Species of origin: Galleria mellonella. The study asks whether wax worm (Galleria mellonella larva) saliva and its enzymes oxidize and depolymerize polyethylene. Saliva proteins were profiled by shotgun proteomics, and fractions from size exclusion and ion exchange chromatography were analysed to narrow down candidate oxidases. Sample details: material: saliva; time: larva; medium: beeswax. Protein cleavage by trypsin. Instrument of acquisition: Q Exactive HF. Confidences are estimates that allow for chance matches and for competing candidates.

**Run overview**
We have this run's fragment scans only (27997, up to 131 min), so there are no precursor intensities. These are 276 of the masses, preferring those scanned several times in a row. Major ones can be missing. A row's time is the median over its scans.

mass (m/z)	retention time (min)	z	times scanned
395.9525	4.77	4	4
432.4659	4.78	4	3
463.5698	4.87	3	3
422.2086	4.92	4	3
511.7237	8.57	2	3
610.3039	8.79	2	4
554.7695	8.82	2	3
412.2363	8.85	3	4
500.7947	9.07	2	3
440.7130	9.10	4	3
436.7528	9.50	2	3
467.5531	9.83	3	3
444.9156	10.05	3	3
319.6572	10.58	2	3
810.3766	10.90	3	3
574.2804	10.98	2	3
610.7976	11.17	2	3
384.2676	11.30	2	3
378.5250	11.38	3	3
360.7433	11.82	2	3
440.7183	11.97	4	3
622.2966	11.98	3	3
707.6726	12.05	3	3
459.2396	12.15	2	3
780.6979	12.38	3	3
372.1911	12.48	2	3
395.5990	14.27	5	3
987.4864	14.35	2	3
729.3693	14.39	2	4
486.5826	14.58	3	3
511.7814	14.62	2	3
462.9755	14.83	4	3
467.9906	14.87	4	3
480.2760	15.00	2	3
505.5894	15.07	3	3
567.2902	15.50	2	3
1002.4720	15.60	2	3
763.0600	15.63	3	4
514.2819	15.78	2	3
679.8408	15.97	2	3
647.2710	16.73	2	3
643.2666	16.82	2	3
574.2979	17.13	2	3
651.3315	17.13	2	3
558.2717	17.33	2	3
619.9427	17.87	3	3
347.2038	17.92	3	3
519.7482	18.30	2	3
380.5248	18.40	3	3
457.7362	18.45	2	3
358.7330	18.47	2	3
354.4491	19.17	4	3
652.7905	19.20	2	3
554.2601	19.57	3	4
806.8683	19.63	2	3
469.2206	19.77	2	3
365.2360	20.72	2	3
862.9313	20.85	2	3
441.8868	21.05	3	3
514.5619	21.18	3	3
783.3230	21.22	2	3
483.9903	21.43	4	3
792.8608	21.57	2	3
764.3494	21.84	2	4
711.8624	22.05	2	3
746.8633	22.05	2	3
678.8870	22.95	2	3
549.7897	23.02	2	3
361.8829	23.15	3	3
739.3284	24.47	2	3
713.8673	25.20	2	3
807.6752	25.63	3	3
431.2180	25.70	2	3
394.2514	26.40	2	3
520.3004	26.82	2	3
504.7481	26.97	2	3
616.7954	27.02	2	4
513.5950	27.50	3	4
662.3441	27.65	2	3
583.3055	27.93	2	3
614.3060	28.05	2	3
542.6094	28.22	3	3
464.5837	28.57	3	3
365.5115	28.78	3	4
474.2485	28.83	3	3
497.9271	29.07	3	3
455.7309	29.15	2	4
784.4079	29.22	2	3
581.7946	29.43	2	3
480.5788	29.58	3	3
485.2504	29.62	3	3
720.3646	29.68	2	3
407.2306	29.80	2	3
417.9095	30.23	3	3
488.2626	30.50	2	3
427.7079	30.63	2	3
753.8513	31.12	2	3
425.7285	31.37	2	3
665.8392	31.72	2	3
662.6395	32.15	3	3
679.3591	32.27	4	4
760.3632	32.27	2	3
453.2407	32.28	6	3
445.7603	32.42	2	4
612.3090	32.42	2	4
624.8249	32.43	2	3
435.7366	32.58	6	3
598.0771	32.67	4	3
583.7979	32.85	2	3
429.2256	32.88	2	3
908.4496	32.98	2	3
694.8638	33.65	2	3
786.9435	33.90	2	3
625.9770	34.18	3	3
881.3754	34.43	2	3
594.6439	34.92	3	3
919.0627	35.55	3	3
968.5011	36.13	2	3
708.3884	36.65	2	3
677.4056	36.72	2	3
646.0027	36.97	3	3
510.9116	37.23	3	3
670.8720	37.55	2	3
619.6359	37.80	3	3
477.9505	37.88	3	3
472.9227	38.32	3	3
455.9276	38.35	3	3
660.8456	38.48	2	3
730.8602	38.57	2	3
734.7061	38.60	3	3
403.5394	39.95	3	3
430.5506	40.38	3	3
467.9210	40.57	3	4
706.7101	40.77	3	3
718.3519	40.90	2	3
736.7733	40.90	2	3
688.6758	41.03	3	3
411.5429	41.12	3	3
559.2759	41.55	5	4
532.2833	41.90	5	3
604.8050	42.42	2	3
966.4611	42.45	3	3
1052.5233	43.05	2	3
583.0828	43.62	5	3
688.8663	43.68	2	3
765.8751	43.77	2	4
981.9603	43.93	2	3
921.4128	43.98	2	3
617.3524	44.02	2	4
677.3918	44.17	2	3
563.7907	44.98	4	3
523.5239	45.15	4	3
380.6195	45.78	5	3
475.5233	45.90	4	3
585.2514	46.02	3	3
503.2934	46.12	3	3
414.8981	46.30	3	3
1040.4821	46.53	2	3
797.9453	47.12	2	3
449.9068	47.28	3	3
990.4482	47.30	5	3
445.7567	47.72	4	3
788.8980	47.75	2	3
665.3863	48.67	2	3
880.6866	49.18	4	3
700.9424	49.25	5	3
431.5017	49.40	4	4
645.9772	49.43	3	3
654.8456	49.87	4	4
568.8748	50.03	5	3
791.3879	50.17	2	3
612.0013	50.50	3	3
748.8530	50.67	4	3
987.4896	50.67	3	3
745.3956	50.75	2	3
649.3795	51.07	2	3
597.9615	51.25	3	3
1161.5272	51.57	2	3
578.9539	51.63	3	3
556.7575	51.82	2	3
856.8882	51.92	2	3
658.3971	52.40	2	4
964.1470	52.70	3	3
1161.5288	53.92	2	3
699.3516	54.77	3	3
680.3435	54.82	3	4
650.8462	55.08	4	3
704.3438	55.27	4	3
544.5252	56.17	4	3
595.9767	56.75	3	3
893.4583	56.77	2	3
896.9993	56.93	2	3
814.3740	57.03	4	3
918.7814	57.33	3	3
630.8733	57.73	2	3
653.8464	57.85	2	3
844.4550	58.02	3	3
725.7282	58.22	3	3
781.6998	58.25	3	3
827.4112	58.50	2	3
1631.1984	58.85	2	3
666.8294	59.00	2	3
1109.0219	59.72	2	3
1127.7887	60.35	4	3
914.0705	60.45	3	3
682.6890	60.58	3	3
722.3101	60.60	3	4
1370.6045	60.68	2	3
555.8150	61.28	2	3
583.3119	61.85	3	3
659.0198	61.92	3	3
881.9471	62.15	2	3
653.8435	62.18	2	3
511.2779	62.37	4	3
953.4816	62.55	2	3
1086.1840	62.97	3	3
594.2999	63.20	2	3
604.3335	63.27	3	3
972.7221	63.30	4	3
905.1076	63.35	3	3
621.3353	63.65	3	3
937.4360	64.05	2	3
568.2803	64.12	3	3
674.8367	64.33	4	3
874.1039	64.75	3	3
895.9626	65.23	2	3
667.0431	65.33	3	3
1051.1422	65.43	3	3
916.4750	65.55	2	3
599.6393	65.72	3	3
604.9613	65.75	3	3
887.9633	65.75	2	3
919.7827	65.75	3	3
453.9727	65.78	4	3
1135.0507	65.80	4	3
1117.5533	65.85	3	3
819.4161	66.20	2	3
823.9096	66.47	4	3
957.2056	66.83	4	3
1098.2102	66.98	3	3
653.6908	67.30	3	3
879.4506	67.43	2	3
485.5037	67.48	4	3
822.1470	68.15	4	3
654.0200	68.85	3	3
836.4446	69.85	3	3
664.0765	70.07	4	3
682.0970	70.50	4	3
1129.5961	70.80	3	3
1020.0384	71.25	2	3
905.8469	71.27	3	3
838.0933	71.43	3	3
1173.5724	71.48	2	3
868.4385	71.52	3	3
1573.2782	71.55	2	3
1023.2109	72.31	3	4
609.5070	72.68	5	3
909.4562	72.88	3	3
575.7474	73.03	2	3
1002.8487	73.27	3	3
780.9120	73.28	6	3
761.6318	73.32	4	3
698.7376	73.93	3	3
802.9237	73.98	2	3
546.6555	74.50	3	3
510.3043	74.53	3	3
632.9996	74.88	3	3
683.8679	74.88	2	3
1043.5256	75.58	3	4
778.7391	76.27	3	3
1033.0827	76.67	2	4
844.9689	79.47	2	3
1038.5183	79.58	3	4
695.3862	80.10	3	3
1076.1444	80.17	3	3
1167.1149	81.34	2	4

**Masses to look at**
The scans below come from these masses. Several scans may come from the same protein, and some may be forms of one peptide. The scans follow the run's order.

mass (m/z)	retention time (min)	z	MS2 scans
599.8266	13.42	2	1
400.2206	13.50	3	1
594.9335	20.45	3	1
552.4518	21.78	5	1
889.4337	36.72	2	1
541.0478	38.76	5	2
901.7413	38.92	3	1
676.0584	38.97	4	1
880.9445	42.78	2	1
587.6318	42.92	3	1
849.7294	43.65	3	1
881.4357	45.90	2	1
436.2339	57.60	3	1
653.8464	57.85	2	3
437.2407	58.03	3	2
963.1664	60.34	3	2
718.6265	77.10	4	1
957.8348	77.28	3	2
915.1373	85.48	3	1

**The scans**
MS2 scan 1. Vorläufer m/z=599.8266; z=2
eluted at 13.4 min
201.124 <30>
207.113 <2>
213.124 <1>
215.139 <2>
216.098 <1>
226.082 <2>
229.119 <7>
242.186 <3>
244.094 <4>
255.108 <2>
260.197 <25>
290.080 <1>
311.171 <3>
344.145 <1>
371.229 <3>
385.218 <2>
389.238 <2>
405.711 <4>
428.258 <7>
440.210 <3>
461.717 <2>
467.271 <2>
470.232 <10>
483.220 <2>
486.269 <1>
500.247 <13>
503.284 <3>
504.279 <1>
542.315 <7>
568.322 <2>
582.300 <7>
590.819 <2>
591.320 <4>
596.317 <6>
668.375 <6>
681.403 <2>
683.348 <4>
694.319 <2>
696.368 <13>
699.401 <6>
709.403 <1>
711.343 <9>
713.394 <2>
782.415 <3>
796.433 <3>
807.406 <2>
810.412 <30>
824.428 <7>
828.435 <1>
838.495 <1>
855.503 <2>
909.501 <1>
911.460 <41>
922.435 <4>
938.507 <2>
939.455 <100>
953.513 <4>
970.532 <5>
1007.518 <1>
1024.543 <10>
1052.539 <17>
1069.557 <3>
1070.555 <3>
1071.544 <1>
Annotation: 260.197 -> y2; 389.238 -> y3; 503.284 -> y4; 699.401 -> y6; 855.503 -> y7; 428.258 -> y7^2+; 970.532 -> y8; 542.315 -> y9^2+; 229.119 -> b2; 344.145 -> b3; 500.247 -> b4; 696.368 -> b6; 810.412 -> b7; 405.711 -> b7^2+; 939.455 -> b8; 470.232 -> b8^2+; 1052.539 -> b9; 242.186 -> y2-H2O; 371.229 -> y3-H2O; 953.513 -> y8-NH3; 483.220 -> b4-NH3; 922.435 -> b8-NH3; 461.717 -> b8-NH3^2+; 201.124 -> a2; 668.375 -> a6; 782.415 -> a7; 911.460 -> a8; 1024.543 -> a9; 590.819 -> p-H2O^2+; 216.098 -> int(NE-CO); 226.082 -> int(NE-H2O); 244.094 -> int(NE); 311.171 -> int(PVN); 385.218 -> int(IDR); 467.271 -> int(RPVN)
Possible identities:
* DIDRPVNEIK	very high, 99%
Source protein: tyrosinase (LOC113517945, A0ABM3MJW3)

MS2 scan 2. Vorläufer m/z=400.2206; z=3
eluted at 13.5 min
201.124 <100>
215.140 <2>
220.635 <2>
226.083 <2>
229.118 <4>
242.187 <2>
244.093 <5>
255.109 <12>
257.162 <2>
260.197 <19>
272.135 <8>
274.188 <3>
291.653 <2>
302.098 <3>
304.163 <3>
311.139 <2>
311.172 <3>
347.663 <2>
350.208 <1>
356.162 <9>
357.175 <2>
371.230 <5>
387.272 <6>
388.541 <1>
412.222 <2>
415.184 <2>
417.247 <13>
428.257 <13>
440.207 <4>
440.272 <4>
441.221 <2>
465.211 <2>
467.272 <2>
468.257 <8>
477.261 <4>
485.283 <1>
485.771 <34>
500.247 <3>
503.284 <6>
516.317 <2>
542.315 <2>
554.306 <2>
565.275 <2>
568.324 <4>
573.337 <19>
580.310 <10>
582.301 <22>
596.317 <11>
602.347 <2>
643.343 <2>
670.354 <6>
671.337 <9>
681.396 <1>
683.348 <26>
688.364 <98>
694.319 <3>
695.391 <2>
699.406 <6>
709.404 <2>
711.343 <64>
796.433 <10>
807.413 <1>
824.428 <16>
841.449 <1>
The same neutral mass as scan 1, in a different charge state and at about the same time. The peaks in common include that scan's b2, b4, y2, y4, y6, y7^2+ and y9^2+.
Annotation: 260.197 -> y2; 503.284 -> y4; 602.347 -> y5; 699.406 -> y6; 350.208 -> y6^2+; 428.257 -> y7^2+; 485.771 -> y8^2+; 542.315 -> y9^2+; 229.118 -> b2; 500.247 -> b4; 242.187 -> y2-H2O; 371.230 -> y3-H2O; 681.396 -> y6-H2O; 477.261 -> y8-NH3^2+; 201.124 -> a2; 311.172 -> int(PVN); 357.175 -> int(NEI); 467.272 -> int(RPVN); 468.257 -> int(DRPV)
Possible identities:
* DIDRPVNEIK	very high, 99%
Source protein: tyrosinase (LOC113517945, A0ABM3MJW3)

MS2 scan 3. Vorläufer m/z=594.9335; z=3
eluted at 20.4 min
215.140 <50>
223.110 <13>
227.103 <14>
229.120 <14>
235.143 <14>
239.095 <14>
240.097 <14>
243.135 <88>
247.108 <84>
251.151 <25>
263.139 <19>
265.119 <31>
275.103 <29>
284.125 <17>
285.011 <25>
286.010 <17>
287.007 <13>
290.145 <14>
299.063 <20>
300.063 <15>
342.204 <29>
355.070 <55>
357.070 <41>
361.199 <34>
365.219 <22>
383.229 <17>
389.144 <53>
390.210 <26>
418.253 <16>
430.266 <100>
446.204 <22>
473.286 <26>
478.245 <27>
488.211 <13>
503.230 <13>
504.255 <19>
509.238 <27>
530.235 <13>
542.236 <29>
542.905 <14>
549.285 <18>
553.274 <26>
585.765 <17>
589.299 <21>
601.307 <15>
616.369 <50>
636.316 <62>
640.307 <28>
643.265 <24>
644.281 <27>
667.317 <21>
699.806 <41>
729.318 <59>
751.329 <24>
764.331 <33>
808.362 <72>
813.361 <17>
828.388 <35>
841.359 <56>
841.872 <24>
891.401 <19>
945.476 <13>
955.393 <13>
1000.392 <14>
Annotation: 478.245 -> y4; 549.285 -> y5; 636.316 -> y6; 751.329 -> y7; 808.362 -> y8; 955.393 -> y9; 251.151 -> b2; 509.238 -> b4; 729.318 -> b6; 828.388 -> b7; 488.211 -> b8^2+; 891.401 -> y9-CH4SO; 644.281 -> b12-H2O^2+
Possible identities:
* HLEEYGVM(ox)GDSATAMR	very high, 99%
Source protein: tyrosinase (LOC113517945, A0ABM3MJW3)

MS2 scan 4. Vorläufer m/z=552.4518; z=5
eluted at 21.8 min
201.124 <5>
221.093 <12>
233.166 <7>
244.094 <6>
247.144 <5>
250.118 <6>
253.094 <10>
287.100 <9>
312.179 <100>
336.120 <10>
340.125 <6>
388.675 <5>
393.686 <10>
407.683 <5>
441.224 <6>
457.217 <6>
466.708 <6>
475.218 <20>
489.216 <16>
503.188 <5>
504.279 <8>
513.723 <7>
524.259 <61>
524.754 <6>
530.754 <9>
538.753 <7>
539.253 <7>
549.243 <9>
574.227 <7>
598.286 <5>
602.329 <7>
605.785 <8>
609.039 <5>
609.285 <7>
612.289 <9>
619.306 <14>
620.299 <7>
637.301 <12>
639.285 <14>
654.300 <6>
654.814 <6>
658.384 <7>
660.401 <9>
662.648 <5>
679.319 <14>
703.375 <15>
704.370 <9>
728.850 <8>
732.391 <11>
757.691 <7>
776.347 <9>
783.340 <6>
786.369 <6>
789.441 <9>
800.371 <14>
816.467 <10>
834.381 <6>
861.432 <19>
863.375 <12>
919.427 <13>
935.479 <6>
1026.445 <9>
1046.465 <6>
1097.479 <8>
Annotation: 312.179 -> y2; 524.259 -> y4; 639.285 -> y5; 776.347 -> y6; 388.675 -> y6^2+; 1026.445 -> y8; 513.723 -> y8^2+; 1097.479 -> y9; 549.243 -> y9^2+; 605.785 -> y10^2+; 679.319 -> y11^2+; 728.850 -> y12^2+; 221.093 -> b2; 863.375 -> b7; 489.216 -> b8^2+; 247.144 -> int(VF); 253.094 -> int(HD); 336.120 -> int(YGD); 340.125 -> int(SHD); 441.224 -> int(GHVF); 503.188 -> int(YSHD)
Possible identities:
* GYYGDLH(cam)NMGHVFIAYSHDPDHR	very low, 25%
* GYYGD(cam)LHNMGHVFIAYSHDPDHR	very low, 15%
* GYYGDLHNMGH(cam)VFIAYSHDPDHR	very low, 15%
* (cam)-GYYGDLHNMGHVFIAYSHDPDHR	very low, 10%
* something unlisted	very low, 35%
Source protein: tyrosinase (LOC113517945, A0ABM3MJW3), if the peptide is right

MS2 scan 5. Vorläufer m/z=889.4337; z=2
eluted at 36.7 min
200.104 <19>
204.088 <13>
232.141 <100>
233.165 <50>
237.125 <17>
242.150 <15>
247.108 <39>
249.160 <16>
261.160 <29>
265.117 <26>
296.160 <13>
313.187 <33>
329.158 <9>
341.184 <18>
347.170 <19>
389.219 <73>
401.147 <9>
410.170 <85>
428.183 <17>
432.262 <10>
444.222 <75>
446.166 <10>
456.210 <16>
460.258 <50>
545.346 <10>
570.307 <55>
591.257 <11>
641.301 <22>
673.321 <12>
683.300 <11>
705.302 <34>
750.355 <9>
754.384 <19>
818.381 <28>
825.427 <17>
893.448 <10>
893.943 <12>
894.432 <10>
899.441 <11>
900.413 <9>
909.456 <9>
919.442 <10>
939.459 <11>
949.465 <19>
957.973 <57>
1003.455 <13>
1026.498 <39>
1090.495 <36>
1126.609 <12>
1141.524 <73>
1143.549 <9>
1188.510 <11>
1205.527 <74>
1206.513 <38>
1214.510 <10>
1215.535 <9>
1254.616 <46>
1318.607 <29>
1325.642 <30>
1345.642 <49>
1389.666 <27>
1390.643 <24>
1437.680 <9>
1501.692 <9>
Annotation: 232.141 -> y2; 347.170 -> y3; 444.222 -> y4; 591.257 -> y5; 705.302 -> y6; 818.381 -> y7; 1003.455 -> y9; 1090.495 -> y10; 1205.527 -> y11; 1318.607 -> y12; 261.160 -> b2; 389.219 -> b3; 460.258 -> b4; 329.158 -> y3-H2O; 641.301 -> y6-CH4SO; 754.384 -> y7-CH4SO; 825.427 -> y8-CH4SO; 1026.498 -> y10-CH4SO; 1141.524 -> y11-CH4SO; 1188.510 -> y11-NH3; 1254.616 -> y12-CH4SO; 1325.642 -> y13-CH4SO; 750.355 -> y14-H2O^2+; 233.165 -> a2; 432.262 -> a4; 313.187 -> int(LQA)
Possible identities:
* FLQAIDSNAINM(ox)PN(deam)GR	very high, 99%
Source protein: tyrosinase (LOC113517945, A0ABM3MJW3)

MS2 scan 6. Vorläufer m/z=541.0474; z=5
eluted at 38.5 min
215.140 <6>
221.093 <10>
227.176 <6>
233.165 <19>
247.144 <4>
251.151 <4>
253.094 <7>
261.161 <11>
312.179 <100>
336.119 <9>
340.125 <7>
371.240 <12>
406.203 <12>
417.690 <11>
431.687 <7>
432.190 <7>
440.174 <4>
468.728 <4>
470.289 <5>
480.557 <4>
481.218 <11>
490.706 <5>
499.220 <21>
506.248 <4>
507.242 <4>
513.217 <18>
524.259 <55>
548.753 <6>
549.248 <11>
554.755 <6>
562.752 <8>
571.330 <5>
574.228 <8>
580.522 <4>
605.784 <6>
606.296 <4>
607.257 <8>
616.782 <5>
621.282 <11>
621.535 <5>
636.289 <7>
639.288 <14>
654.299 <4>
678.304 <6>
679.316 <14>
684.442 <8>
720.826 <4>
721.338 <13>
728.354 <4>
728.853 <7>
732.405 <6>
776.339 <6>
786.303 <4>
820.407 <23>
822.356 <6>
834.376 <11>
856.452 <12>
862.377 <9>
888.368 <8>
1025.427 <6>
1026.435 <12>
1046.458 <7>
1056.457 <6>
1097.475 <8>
Annotation: 312.179 -> y2; 524.259 -> y4; 639.288 -> y5; 776.339 -> y6; 432.190 -> y7^2+; 1026.435 -> y8; 1097.475 -> y9; 549.248 -> y9^2+; 605.784 -> y10^2+; 679.316 -> y11^2+; 728.853 -> y12^2+; 678.304 -> y17^3+; 221.093 -> b2; 506.248 -> y4-H2O; 621.282 -> y5-H2O; 233.165 -> int(FI-CO); 247.144 -> int(VF); 251.151 -> int(LH); 253.094 -> int(HD); 261.161 -> int(FI); 336.119 -> int(YGD); 340.125 -> int(SHD); 440.174 -> int(HNMG)
Possible identities:
* GYYGDLHNMGHVFIAYSHDPDHR	very high, 99%
Source protein: tyrosinase (LOC113517945, A0ABM3MJW3)

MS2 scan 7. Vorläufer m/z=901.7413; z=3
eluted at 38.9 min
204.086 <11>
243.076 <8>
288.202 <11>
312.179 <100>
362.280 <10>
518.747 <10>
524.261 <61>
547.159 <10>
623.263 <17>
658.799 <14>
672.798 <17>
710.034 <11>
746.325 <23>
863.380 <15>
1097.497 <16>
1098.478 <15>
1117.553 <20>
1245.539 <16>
Annotation: 312.179 -> y2; 524.261 -> y4; 863.380 -> y7; 623.263 -> b11^2+; 672.798 -> b12^2+; 746.325 -> b13^2+
Possible identities:
* GYYGDLHNMGHVFIAYSHDPDHR isolated at M+2	high, 90%
Source protein: tyrosinase (LOC113517945, A0ABM3MJW3)

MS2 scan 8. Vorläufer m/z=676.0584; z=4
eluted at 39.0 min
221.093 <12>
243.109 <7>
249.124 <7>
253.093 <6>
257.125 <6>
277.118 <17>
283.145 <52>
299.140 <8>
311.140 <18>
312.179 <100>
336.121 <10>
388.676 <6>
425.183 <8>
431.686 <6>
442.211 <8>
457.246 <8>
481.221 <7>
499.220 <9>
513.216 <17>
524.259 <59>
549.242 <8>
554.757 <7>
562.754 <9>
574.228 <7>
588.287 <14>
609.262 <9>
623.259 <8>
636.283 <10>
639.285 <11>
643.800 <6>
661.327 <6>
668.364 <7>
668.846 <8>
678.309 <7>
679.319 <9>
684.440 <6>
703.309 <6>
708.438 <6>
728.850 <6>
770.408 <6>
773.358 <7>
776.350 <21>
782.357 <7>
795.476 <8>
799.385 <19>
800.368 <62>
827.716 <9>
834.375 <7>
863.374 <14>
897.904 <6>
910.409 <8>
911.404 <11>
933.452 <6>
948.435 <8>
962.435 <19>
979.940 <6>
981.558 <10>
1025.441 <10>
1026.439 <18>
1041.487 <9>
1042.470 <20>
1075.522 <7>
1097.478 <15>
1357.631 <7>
Same neutral mass as scan 6, in a different charge state and at about the same time. The peaks in common include that scan's y5, y6, y8, y9, y9^2+, y11^2+, y12^2+ and y17^3+.
Annotation: 312.179 -> y2; 524.259 -> y4; 639.285 -> y5; 776.350 -> y6; 388.676 -> y6^2+; 863.374 -> y7; 1026.439 -> y8; 1097.478 -> y9; 549.242 -> y9^2+; 1357.631 -> y11; 679.319 -> y11^2+; 728.850 -> y12^2+; 948.435 -> y16^2+; 678.309 -> y17^3+; 773.358 -> y20^3+; 827.716 -> y21^3+; 221.093 -> b2; 623.259 -> b11^2+; 311.140 -> y5-H2O^2+; 911.404 -> b16-NH3^2+; 253.093 -> int(HD); 336.121 -> int(YGD)
Possible identities:
* GYYGDLHNMGHVFIAYSHDPDHR	very high, 99%
Source protein: tyrosinase (LOC113517945, A0ABM3MJW3)

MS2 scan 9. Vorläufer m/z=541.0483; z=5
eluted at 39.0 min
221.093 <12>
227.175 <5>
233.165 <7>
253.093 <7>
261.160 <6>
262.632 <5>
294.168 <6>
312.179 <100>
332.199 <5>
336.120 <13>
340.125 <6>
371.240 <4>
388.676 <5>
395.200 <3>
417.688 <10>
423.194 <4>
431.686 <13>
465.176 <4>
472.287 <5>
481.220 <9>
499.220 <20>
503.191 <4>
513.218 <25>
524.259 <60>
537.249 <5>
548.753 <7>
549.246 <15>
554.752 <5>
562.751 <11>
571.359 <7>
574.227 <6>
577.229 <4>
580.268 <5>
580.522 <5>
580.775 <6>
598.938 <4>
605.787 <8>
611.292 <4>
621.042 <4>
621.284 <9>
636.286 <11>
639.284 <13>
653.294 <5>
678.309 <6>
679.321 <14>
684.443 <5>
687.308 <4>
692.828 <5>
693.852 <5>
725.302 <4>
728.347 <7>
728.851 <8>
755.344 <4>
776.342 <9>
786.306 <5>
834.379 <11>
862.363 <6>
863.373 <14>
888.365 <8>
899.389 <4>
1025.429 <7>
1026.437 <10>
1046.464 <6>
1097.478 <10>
Same neutral mass as scan 8, in a different charge state and at about the same time. Shared peaks include scan 8's y6^2+, y7, y8, y9, y9^2+, y11^2+, y12^2+ and y17^3+.
Annotation: 312.179 -> y2; 524.259 -> y4; 262.632 -> y4^2+; 639.284 -> y5; 776.342 -> y6; 388.676 -> y6^2+; 863.373 -> y7; 1026.437 -> y8; 1097.478 -> y9; 549.246 -> y9^2+; 605.787 -> y10^2+; 679.321 -> y11^2+; 728.851 -> y12^2+; 678.309 -> y17^3+; 221.093 -> b2; 294.168 -> y2-H2O; 621.284 -> y5-H2O; 233.165 -> int(FI-CO); 253.093 -> int(HD); 261.160 -> int(FI); 332.199 -> int(FIA); 336.120 -> int(YGD); 340.125 -> int(SHD); 465.176 -> int(HDPD); 503.191 -> int(YSHD)
Possible identities:
* GYYGDLHNMGHVFIAYSHDPDHR	very high, 99%
Source protein: tyrosinase (LOC113517945, A0ABM3MJW3)

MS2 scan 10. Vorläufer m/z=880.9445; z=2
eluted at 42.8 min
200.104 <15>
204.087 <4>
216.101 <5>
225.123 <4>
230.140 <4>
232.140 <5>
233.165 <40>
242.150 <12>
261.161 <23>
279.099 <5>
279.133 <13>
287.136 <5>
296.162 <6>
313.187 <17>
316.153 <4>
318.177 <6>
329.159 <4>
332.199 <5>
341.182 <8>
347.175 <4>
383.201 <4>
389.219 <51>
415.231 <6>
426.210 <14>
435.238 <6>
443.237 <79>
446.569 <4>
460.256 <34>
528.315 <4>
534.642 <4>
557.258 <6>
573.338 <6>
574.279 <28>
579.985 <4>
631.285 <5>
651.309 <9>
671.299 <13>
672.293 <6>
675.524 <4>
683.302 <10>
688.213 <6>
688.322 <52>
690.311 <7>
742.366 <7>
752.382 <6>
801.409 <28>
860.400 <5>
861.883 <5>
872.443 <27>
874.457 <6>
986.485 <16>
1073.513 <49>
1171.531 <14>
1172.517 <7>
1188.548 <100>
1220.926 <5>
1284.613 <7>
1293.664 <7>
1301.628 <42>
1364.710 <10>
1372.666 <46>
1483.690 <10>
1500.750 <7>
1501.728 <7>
Against scan 5, this peptide measures about 16.98 Da lighter. The peaks in common include scan 5's b2, b3, b4 and y2. Shifted by that mass: scan 5's y5 to 574.279, y6 to 688.322, y7 to 801.409, y9 to 986.485, y10 to 1073.513.
Annotation: 232.140 -> y2; 443.237 -> y4; 574.279 -> y5; 688.322 -> y6; 801.409 -> y7; 872.443 -> y8; 986.485 -> y9; 1073.513 -> y10; 1188.548 -> y11; 1301.628 -> y12; 1372.666 -> y13; 261.161 -> b2; 389.219 -> b3; 460.256 -> b4; 573.338 -> b5; 329.159 -> y3-NH3; 426.210 -> y4-NH3; 671.299 -> y6-NH3; 1284.613 -> y12-NH3; 1483.690 -> y14-NH3; 233.165 -> a2; 200.104 -> int(QA); 242.150 -> int(LQ); 313.187 -> int(LQA); 316.153 -> int(IDS)
Possible identities:
* FLQAIDSNAINMPNGR	very high, 99%
Source protein: tyrosinase (LOC113517945, A0ABM3MJW3)

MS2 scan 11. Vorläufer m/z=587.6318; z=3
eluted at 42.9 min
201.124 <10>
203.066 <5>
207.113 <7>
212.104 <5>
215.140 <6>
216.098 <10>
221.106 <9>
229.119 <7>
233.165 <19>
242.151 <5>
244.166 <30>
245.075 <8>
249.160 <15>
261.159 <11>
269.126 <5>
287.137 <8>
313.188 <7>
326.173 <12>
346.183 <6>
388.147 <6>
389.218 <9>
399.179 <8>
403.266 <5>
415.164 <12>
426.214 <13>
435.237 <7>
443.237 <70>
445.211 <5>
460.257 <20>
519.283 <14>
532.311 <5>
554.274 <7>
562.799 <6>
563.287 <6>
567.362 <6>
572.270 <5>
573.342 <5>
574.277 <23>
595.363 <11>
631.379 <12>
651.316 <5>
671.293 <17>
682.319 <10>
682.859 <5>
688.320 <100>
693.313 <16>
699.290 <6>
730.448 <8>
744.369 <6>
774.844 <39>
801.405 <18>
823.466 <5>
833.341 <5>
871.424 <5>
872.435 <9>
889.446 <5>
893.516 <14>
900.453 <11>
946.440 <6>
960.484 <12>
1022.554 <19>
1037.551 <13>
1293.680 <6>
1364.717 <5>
Same neutral mass as scan 10, at another charge and at about the same time. Recurring here: scan 10's b3, b4, b5, y4, y5, y6, y7 and y8.
Annotation: 346.183 -> y3; 443.237 -> y4; 574.277 -> y5; 688.320 -> y6; 801.405 -> y7; 872.435 -> y8; 651.316 -> y12^2+; 261.159 -> b2; 389.218 -> b3; 460.257 -> b4; 573.342 -> b5; 889.446 -> b8; 960.484 -> b9; 426.214 -> y4-NH3; 671.293 -> y6-NH3; 871.424 -> b8-H2O; 233.165 -> a2; 201.124 -> int(ID-CO); 203.066 -> int(DS); 212.104 -> int(PN); 229.119 -> int(ID); 242.151 -> int(LQ); 269.126 -> int(PNG); 313.188 -> int(LQA); 388.147 -> int(DSNA)
Possible identities:
* FLQAIDSNAINMPNGR	very high, 99%
Source protein: tyrosinase (LOC113517945, A0ABM3MJW3)

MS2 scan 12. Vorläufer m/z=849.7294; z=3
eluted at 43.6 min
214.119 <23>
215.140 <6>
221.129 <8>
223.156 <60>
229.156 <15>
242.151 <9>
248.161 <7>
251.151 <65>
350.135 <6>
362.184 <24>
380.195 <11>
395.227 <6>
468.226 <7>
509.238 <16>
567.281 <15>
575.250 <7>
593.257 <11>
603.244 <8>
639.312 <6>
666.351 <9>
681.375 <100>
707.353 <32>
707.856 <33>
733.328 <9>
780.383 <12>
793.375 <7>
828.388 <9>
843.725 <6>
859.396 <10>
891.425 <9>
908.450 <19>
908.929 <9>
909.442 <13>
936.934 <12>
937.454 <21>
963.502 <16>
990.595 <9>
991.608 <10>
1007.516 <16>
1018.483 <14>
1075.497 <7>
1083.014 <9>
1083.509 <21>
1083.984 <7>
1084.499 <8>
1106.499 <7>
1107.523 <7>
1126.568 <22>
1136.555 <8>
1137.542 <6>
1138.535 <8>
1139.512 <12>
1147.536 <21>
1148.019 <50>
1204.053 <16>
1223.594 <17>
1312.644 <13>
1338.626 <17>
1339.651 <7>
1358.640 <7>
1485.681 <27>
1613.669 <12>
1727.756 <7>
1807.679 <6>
Annotation: 681.375 -> y5; 707.353 -> y12^2+; 793.375 -> y14^2+; 936.934 -> y17^2+; 1018.483 -> y18^2+; 1083.014 -> y19^2+; 1147.536 -> y20^2+; 1204.053 -> y21^2+; 251.151 -> b2; 380.195 -> b3; 509.238 -> b4; 828.388 -> b7; 468.226 -> y3-NH3; 1136.555 -> y9-H2O; 1137.542 -> y9-NH3; 362.184 -> b3-H2O; 223.156 -> a2; 350.135 -> int(EYG); 707.856 -> y12^2+ M+1; 1083.509 -> y19^2+ M+1
Possible identities:
* HLEEYGVMGDSATAMRDPVFYR isolated at M+3	high, 90%
Source protein: tyrosinase (LOC113517945, A0ABM3MJW3)

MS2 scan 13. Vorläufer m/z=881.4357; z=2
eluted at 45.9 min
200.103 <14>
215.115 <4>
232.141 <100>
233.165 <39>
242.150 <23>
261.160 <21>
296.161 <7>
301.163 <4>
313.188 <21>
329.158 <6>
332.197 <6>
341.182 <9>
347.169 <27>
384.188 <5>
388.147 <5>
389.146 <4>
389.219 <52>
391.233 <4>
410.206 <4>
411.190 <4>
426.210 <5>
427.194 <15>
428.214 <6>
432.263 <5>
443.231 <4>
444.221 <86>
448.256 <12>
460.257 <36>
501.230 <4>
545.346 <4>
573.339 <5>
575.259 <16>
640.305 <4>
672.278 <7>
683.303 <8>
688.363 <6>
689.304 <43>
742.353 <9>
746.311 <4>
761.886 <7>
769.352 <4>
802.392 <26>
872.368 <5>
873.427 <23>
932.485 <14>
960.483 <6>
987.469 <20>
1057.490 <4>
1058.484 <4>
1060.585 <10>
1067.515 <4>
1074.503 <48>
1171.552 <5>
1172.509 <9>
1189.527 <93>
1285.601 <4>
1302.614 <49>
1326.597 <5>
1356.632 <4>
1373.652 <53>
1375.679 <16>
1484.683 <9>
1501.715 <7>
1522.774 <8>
Relative to scan 10, the neutral mass is about 0.98 Da heavier. Recurring here: scan 10's b2, b3, b4, b5 and y2. Moved by the same mass: scan 10's y4 to 444.221, y5 to 575.259, y6 to 689.304, y7 to 802.392, y8 to 873.427.
Annotation: 232.141 -> y2; 347.169 -> y3; 444.221 -> y4; 575.259 -> y5; 689.304 -> y6; 802.392 -> y7; 873.427 -> y8; 987.469 -> y9; 1074.503 -> y10; 1189.527 -> y11; 1302.614 -> y12; 1373.652 -> y13; 1501.715 -> y14; 261.160 -> b2; 389.219 -> b3; 460.257 -> b4; 573.339 -> b5; 688.363 -> b6; 960.483 -> b9; 215.115 -> y2-NH3; 329.158 -> y3-H2O; 426.210 -> y4-H2O; 427.194 -> y4-NH3; 672.278 -> y6-NH3; 1172.509 -> y11-NH3; 1356.632 -> y13-NH3; 1484.683 -> y14-NH3; 742.353 -> y14-H2O^2+; 443.231 -> b4-NH3; 233.165 -> a2; 432.263 -> a4; 545.346 -> a5; 932.485 -> a9; 200.103 -> int(QA); 242.150 -> int(LQ); 313.188 -> int(LQA); 388.147 -> int(DSNA); 428.214 -> int(QAID)
Possible identities:
* FLQAIDSNAINMPN(deam)GR	very high, 99%
Source protein: tyrosinase (LOC113517945, A0ABM3MJW3)

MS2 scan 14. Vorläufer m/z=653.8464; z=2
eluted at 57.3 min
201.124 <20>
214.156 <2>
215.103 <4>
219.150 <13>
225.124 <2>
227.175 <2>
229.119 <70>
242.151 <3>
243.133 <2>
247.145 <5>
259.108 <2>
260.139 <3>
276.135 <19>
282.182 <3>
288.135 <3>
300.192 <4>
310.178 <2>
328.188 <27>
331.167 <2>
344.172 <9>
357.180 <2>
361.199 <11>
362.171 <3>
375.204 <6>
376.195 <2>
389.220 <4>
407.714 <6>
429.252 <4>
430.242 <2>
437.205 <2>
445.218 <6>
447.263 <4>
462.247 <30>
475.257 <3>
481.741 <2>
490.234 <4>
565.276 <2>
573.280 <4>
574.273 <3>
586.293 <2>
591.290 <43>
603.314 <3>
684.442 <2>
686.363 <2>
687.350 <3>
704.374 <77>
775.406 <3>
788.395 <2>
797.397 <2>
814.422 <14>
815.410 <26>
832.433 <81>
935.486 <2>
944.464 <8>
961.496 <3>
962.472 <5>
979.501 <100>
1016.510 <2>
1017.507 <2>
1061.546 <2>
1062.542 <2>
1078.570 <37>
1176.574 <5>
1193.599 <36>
Annotation: 361.199 -> y2; 462.247 -> y3; 591.290 -> y4; 704.374 -> y5; 832.433 -> y6; 979.501 -> y7; 1078.570 -> y8; 1193.599 -> y9; 229.119 -> b2; 328.188 -> b3; 475.257 -> b4; 603.314 -> b5; 344.172 -> y2-NH3; 445.218 -> y3-NH3; 573.280 -> y4-H2O; 686.363 -> y5-H2O; 687.350 -> y5-NH3; 814.422 -> y6-H2O; 815.410 -> y6-NH3; 407.714 -> y6-H2O^2+; 961.496 -> y7-H2O; 962.472 -> y7-NH3; 481.741 -> y7-NH3^2+; 1061.546 -> y8-NH3; 1176.574 -> y9-NH3; 310.178 -> b3-H2O; 586.293 -> b5-NH3; 201.124 -> a2; 300.192 -> a3; 447.263 -> a4; 214.156 -> int(QL-CO); 215.103 -> int(DV); 219.150 -> int(VF-CO); 225.124 -> int(LE-H2O); 242.151 -> int(QL); 243.133 -> int(LE); 247.145 -> int(VF); 260.139 -> int(TW-CO); 276.135 -> int(FQ); 288.135 -> int(TW); 362.171 -> int(DVF); 375.204 -> int(VFQ); 389.220 -> int(FQL); 490.234 -> int(DVFQ); 1062.542 -> y8-NH3 M+1
Possible identities:
* IDVFQLETWR	very high, 99%
Source protein: tyrosinase (LOC113517945, A0ABM3MJW3)

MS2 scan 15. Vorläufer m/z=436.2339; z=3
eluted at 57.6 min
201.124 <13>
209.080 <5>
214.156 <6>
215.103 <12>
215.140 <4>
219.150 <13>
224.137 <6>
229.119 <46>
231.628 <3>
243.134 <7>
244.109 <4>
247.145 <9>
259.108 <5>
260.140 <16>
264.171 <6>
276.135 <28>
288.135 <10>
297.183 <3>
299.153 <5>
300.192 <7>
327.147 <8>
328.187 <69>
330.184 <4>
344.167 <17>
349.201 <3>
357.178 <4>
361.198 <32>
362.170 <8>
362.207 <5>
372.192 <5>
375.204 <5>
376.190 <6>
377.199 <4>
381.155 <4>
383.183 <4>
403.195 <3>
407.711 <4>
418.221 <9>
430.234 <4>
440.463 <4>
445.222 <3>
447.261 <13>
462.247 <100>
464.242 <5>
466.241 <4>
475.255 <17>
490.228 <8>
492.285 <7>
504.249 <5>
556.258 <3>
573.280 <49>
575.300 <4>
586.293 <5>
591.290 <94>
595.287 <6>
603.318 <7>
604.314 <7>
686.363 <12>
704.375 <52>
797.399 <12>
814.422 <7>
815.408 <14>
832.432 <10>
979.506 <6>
Same neutral mass as scan 14, at another charge and at about the same time. Shared peaks include that scan's b4, b5, y2, y3, y4, y5, y6 and y7.
Annotation: 361.198 -> y2; 462.247 -> y3; 231.628 -> y3^2+; 591.290 -> y4; 704.375 -> y5; 832.432 -> y6; 979.506 -> y7; 229.119 -> b2; 328.187 -> b3; 475.255 -> b4; 603.318 -> b5; 445.222 -> y3-NH3; 573.280 -> y4-H2O; 686.363 -> y5-H2O; 814.422 -> y6-H2O; 815.408 -> y6-NH3; 407.711 -> y6-H2O^2+; 586.293 -> b5-NH3; 201.124 -> a2; 300.192 -> a3; 447.261 -> a4; 430.234 -> p-H2O^3+; 215.103 -> int(DV); 215.140 -> int(LE-CO); 219.150 -> int(VF-CO); 243.134 -> int(LE); 247.145 -> int(VF); 260.140 -> int(TW-CO); 276.135 -> int(FQ); 288.135 -> int(TW); 362.170 -> int(DVF); 375.204 -> int(VFQ); 490.228 -> int(DVFQ)
Possible identities:
* IDVFQLETWR	very high, 99%
Source protein: tyrosinase (LOC113517945, A0ABM3MJW3)

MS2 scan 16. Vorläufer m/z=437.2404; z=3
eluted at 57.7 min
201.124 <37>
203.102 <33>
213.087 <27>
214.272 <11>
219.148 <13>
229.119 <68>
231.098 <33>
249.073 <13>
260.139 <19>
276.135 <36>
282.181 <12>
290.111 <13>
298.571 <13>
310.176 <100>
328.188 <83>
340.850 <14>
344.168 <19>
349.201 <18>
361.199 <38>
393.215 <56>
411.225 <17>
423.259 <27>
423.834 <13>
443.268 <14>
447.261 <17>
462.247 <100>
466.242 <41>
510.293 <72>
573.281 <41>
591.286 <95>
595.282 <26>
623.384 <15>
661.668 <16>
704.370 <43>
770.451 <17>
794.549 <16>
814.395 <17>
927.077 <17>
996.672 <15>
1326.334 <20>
Annotation: 361.199 -> y2; 462.247 -> y3; 591.286 -> y4; 704.370 -> y5; 229.119 -> b2; 328.188 -> b3; 344.168 -> y2-NH3; 573.281 -> y4-H2O; 310.176 -> b3-H2O; 201.124 -> a2; 203.102 -> int(ET-CO); 213.087 -> int(ET-H2O); 231.098 -> int(ET); 276.135 -> int(FQ)
Possible identities:
* IDVFQLETWR isolated at M+3	high, 90%
Source protein: tyrosinase (LOC113517945, A0ABM3MJW3)

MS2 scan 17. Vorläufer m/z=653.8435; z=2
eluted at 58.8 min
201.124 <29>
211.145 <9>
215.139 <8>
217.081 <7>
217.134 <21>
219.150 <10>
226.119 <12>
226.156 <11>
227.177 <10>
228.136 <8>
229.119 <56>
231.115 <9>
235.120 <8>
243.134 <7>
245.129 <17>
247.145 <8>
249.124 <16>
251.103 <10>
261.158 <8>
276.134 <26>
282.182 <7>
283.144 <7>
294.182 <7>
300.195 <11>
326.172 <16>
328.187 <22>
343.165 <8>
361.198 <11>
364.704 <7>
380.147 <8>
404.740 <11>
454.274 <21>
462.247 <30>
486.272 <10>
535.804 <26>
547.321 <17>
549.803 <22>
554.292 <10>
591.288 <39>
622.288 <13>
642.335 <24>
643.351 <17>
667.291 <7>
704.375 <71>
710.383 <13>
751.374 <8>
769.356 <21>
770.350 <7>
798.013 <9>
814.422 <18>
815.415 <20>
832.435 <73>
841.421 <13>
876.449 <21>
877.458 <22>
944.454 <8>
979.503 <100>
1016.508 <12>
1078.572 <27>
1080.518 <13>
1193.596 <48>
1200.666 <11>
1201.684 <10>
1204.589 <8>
The same precursor as scan 14. Recurring here: scan 14's y2, y3, y4, y5, y6, y7, y8 and y9.
Annotation: 361.198 -> y2; 462.247 -> y3; 591.288 -> y4; 704.375 -> y5; 832.435 -> y6; 979.503 -> y7; 1078.572 -> y8; 1193.596 -> y9; 229.119 -> b2; 328.187 -> b3; 814.422 -> y6-H2O; 201.124 -> a2; 300.195 -> a3; 215.139 -> int(LE-CO); 219.150 -> int(VF-CO); 243.134 -> int(LE); 247.145 -> int(VF); 276.134 -> int(FQ)
Possible identities:
* IDVFQLETWR	very high, 99%
Source protein: tyrosinase (LOC113517945, A0ABM3MJW3)

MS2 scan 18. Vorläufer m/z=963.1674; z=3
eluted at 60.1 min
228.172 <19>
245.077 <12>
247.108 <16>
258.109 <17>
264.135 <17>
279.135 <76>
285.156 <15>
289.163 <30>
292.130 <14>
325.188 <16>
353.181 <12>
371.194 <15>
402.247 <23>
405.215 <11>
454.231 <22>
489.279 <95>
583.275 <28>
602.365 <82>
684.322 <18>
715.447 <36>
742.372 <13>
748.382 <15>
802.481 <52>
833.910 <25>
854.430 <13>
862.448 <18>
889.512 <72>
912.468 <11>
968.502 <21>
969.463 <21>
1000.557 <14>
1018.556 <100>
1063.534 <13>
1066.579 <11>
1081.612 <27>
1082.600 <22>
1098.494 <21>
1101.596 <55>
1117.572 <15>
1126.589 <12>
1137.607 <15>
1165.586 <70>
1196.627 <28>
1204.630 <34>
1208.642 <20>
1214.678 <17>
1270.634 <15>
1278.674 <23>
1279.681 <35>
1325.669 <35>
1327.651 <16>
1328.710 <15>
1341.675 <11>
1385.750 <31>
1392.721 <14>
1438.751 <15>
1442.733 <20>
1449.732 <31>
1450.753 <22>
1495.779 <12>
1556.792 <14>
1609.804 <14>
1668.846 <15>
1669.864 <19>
Annotation: 289.163 -> y2; 402.247 -> y3; 489.279 -> y4; 602.365 -> y5; 715.447 -> y6; 802.481 -> y7; 889.512 -> y8; 1018.556 -> y9; 1165.586 -> y10; 1278.674 -> y11; 1392.721 -> y12; 1449.732 -> y13; 228.172 -> b2; 968.502 -> b9; 1196.627 -> b11; 1325.669 -> b12; 1438.751 -> b13; 1495.779 -> b14; 748.382 -> b14^2+; 1609.804 -> b15; 1000.557 -> y9-H2O; 1101.596 -> y10-CH4SO; 1214.678 -> y11-CH4SO; 1385.750 -> y13-CH4SO; 245.077 -> int(DE); 285.156 -> int(LGN); 325.188 -> int(PLN); 454.231 -> int(PLNE); 583.275 -> int(PLNEE); 684.322 -> int(PLNEET); 1279.681 -> y11 M+1
Possible identities:
* KVPLNEETGIDELGNLM(ox)ESSILSLNR	very high, 99%
Source protein: tyrosinase (LOC113517945, A0ABM3MJW3)

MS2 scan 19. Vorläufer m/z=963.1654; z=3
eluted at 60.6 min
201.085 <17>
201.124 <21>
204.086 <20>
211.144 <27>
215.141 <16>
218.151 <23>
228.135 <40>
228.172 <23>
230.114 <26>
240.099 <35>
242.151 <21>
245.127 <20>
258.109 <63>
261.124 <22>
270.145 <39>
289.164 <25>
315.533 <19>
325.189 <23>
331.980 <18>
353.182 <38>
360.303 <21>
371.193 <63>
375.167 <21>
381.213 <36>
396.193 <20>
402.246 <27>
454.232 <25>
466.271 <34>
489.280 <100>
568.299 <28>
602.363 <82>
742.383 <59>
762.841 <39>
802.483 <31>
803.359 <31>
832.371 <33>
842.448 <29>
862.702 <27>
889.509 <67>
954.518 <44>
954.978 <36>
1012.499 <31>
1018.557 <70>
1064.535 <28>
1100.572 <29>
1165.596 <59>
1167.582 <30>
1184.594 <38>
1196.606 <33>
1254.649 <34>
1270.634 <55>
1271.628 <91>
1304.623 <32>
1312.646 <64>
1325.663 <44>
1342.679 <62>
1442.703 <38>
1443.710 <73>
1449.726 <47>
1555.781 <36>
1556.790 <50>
Same precursor as scan 18. Recurring here: scan 18's y3, y4, y5, y7, y8, y9, y10 and y13.
Annotation: 289.164 -> y2; 402.246 -> y3; 489.280 -> y4; 602.363 -> y5; 802.483 -> y7; 889.509 -> y8; 1018.557 -> y9; 1165.596 -> y10; 1449.726 -> y13; 228.172 -> b2; 1196.606 -> b11; 1325.663 -> b12; 211.144 -> b2-NH3; 325.189 -> int(PLN); 454.232 -> int(PLNE)
Possible identities:
* KVPLNEETGIDELGNLM(ox)ESSILSLNR	high, 90%
Source protein: tyrosinase (LOC113517945, A0ABM3MJW3)

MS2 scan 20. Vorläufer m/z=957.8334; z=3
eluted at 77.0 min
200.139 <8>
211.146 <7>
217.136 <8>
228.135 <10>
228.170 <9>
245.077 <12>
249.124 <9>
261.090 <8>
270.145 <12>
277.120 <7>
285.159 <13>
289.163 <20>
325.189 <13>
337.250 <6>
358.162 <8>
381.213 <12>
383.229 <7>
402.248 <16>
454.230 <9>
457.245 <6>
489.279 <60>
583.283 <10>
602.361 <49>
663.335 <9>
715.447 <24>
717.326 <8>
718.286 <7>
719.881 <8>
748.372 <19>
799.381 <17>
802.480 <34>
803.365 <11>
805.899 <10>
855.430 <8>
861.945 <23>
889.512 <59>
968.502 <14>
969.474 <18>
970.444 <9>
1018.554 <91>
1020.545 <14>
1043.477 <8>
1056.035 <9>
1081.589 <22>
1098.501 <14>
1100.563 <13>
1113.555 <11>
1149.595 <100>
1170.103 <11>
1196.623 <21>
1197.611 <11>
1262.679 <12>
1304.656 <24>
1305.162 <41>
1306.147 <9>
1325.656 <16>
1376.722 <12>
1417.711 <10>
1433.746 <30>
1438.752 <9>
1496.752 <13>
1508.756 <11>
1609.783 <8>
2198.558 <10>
Against scan 19, the neutral mass is about 16.00 Da lighter. The peaks in common include that scan's b12, y2, y3, y4, y5, y7, y8 and y9. Moved by the same mass: that scan's y10 to 1149.595, y13 to 1433.746.
Annotation: 289.163 -> y2; 402.248 -> y3; 489.279 -> y4; 602.361 -> y5; 715.447 -> y6; 802.480 -> y7; 889.512 -> y8; 1018.554 -> y9; 1149.595 -> y10; 1262.679 -> y11; 1376.722 -> y12; 1433.746 -> y13; 228.170 -> b2; 968.502 -> b9; 1081.589 -> b10; 1196.623 -> b11; 1325.656 -> b12; 663.335 -> b12^2+; 1438.752 -> b13; 719.881 -> b13^2+; 861.945 -> b16^2+; 211.146 -> b2-NH3; 200.139 -> int(LN-CO); 228.135 -> int(LN); 245.077 -> int(DE); 261.090 -> int(ME); 285.159 -> int(LGN); 325.189 -> int(PLN); 358.162 -> int(IDE); 454.230 -> int(PLNE)
Possible identities:
* KVPLNEETGIDELGNLMESSILSLNR	very high, 99%
Source protein: tyrosinase (LOC113517945, A0ABM3MJW3)

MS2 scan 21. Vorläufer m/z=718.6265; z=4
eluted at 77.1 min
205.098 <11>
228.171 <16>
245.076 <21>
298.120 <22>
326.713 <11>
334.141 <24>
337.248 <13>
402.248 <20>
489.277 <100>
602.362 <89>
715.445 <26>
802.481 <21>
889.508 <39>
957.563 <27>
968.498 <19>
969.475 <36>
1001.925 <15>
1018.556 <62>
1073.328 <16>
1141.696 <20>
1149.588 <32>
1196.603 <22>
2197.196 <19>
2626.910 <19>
The same neutral mass as scan 20, in a different charge state and at about the same time. The peaks in common include that scan's y3, y4, y5, y6, y7, y8, y9 and y10.
Annotation: 402.248 -> y3; 489.277 -> y4; 602.362 -> y5; 715.445 -> y6; 802.481 -> y7; 889.508 -> y8; 1018.556 -> y9; 1149.588 -> y10; 228.171 -> b2; 968.498 -> b9; 1196.603 -> b11; 245.076 -> int(DE)
Possible identities:
* KVPLNEETGIDELGNLMESSILSLNR	high, 90%
Source protein: tyrosinase (LOC113517945, A0ABM3MJW3)

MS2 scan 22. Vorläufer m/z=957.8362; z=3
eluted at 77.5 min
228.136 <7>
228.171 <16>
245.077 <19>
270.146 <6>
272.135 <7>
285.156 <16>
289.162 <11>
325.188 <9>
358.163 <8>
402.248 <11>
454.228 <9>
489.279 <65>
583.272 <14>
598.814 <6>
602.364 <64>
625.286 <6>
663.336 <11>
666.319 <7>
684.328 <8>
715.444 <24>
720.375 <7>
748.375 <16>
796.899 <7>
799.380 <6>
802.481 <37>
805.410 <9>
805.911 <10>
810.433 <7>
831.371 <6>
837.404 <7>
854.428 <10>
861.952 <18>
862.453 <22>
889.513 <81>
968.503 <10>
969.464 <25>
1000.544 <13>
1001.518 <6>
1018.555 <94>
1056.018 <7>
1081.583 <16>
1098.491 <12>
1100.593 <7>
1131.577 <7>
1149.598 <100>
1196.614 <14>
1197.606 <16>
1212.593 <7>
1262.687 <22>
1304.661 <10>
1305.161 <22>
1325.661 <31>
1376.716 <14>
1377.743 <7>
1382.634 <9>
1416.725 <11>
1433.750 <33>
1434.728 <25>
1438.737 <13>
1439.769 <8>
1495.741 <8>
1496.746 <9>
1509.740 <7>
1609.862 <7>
The same precursor as scan 20. Recurring here: scan 20's y6, y7, y8, y9, y10, y11, y12 and y13.
Annotation: 289.162 -> y2; 402.248 -> y3; 489.279 -> y4; 602.364 -> y5; 715.444 -> y6; 802.481 -> y7; 889.513 -> y8; 1018.555 -> y9; 1149.598 -> y10; 1262.687 -> y11; 1376.716 -> y12; 1433.750 -> y13; 228.171 -> b2; 810.433 -> b7; 968.503 -> b9; 1081.583 -> b10; 1196.614 -> b11; 598.814 -> b11^2+; 1325.661 -> b12; 663.336 -> b12^2+; 1438.737 -> b13; 805.410 -> b15^2+; 861.952 -> b16^2+; 272.135 -> y2-NH3; 1000.544 -> y9-H2O; 1001.518 -> y9-NH3; 1131.577 -> y10-H2O; 1416.725 -> y13-NH3; 796.899 -> b15-NH3^2+; 228.136 -> int(LN); 245.077 -> int(DE); 285.156 -> int(LGN); 325.188 -> int(PLN); 358.163 -> int(IDE); 454.228 -> int(PLNE); 583.272 -> int(PLNEE); 805.911 -> b15^2+ M+1; 862.453 -> b16^2+ M+1
Possible identities:
* KVPLNEETGIDELGNLMESSILSLNR	very high, 99%
Source protein: tyrosinase (LOC113517945, A0ABM3MJW3)

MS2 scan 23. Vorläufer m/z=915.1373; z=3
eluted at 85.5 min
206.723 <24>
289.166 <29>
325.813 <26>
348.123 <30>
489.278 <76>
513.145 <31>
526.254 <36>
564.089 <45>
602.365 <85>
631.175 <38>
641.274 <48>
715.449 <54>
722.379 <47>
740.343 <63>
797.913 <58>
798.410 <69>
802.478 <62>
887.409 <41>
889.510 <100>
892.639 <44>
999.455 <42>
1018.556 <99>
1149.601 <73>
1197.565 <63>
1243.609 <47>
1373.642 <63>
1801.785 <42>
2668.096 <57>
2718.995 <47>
Relative to scan 21, the neutral mass is about 128.09 Da lighter. Recurring here: scan 21's y4, y5, y6, y7, y8, y9 and y10.
Annotation: 289.166 -> y2; 489.278 -> y4; 602.365 -> y5; 715.449 -> y6; 802.478 -> y7; 889.510 -> y8; 1018.556 -> y9; 1149.601 -> y10; 1197.565 -> b11; 348.123 -> int(MES)
Possible identities:
* VPLNEETGIDELGNLMESSILSLNR	high, 90%
Source protein: tyrosinase (LOC113517945, A0ABM3MJW3)

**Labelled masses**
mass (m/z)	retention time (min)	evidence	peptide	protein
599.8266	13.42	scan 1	DIDRPVNEIK	tyrosinase (A0ABM3MJW3)
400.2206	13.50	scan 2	DIDRPVNEIK	tyrosinase (A0ABM3MJW3)
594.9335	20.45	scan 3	HLEEYGVM(ox)GDSATAMR	tyrosinase (A0ABM3MJW3)
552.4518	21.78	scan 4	GYYGDLH(cam)NMGHVFIAYSHDPDHR (only a guess)	tyrosinase (A0ABM3MJW3), if the peptide is right
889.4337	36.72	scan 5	FLQAIDSNAINM(ox)PN(deam)GR	tyrosinase (A0ABM3MJW3)
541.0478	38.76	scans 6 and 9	GYYGDLHNMGHVFIAYSHDPDHR	tyrosinase (A0ABM3MJW3)
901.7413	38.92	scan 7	GYYGDLHNMGHVFIAYSHDPDHR isolated at M+2	tyrosinase (A0ABM3MJW3)
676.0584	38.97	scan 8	GYYGDLHNMGHVFIAYSHDPDHR	tyrosinase (A0ABM3MJW3)
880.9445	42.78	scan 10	FLQAIDSNAINMPNGR	tyrosinase (A0ABM3MJW3)
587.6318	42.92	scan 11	FLQAIDSNAINMPNGR	tyrosinase (A0ABM3MJW3)
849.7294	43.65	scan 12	HLEEYGVMGDSATAMRDPVFYR isolated at M+3	tyrosinase (A0ABM3MJW3)
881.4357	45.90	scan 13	FLQAIDSNAINMPN(deam)GR	tyrosinase (A0ABM3MJW3)
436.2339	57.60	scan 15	IDVFQLETWR	tyrosinase (A0ABM3MJW3)
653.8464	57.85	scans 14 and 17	IDVFQLETWR	tyrosinase (A0ABM3MJW3)
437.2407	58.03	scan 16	IDVFQLETWR isolated at M+3	tyrosinase (A0ABM3MJW3)
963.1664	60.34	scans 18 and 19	KVPLNEETGIDELGNLM(ox)ESSILSLNR	tyrosinase (A0ABM3MJW3)
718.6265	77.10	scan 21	KVPLNEETGIDELGNLMESSILSLNR	tyrosinase (A0ABM3MJW3)
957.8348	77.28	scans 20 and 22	KVPLNEETGIDELGNLMESSILSLNR	tyrosinase (A0ABM3MJW3)
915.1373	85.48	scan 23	VPLNEETGIDELGNLMESSILSLNR	tyrosinase (A0ABM3MJW3)

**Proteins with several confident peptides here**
- Scans 1, 2, 3, 5, 6, 7, 8, 9, 10, 11, 12, 13, 14, 15, 16, 17, 18, 19, 20, 21, 22 and 23: 8 peptides of tyrosinase (LOC113517945, A0ABM3MJW3). These scans cover residues 295-314 and 317-403 of its 683 residues. Scan 4 may belong here too.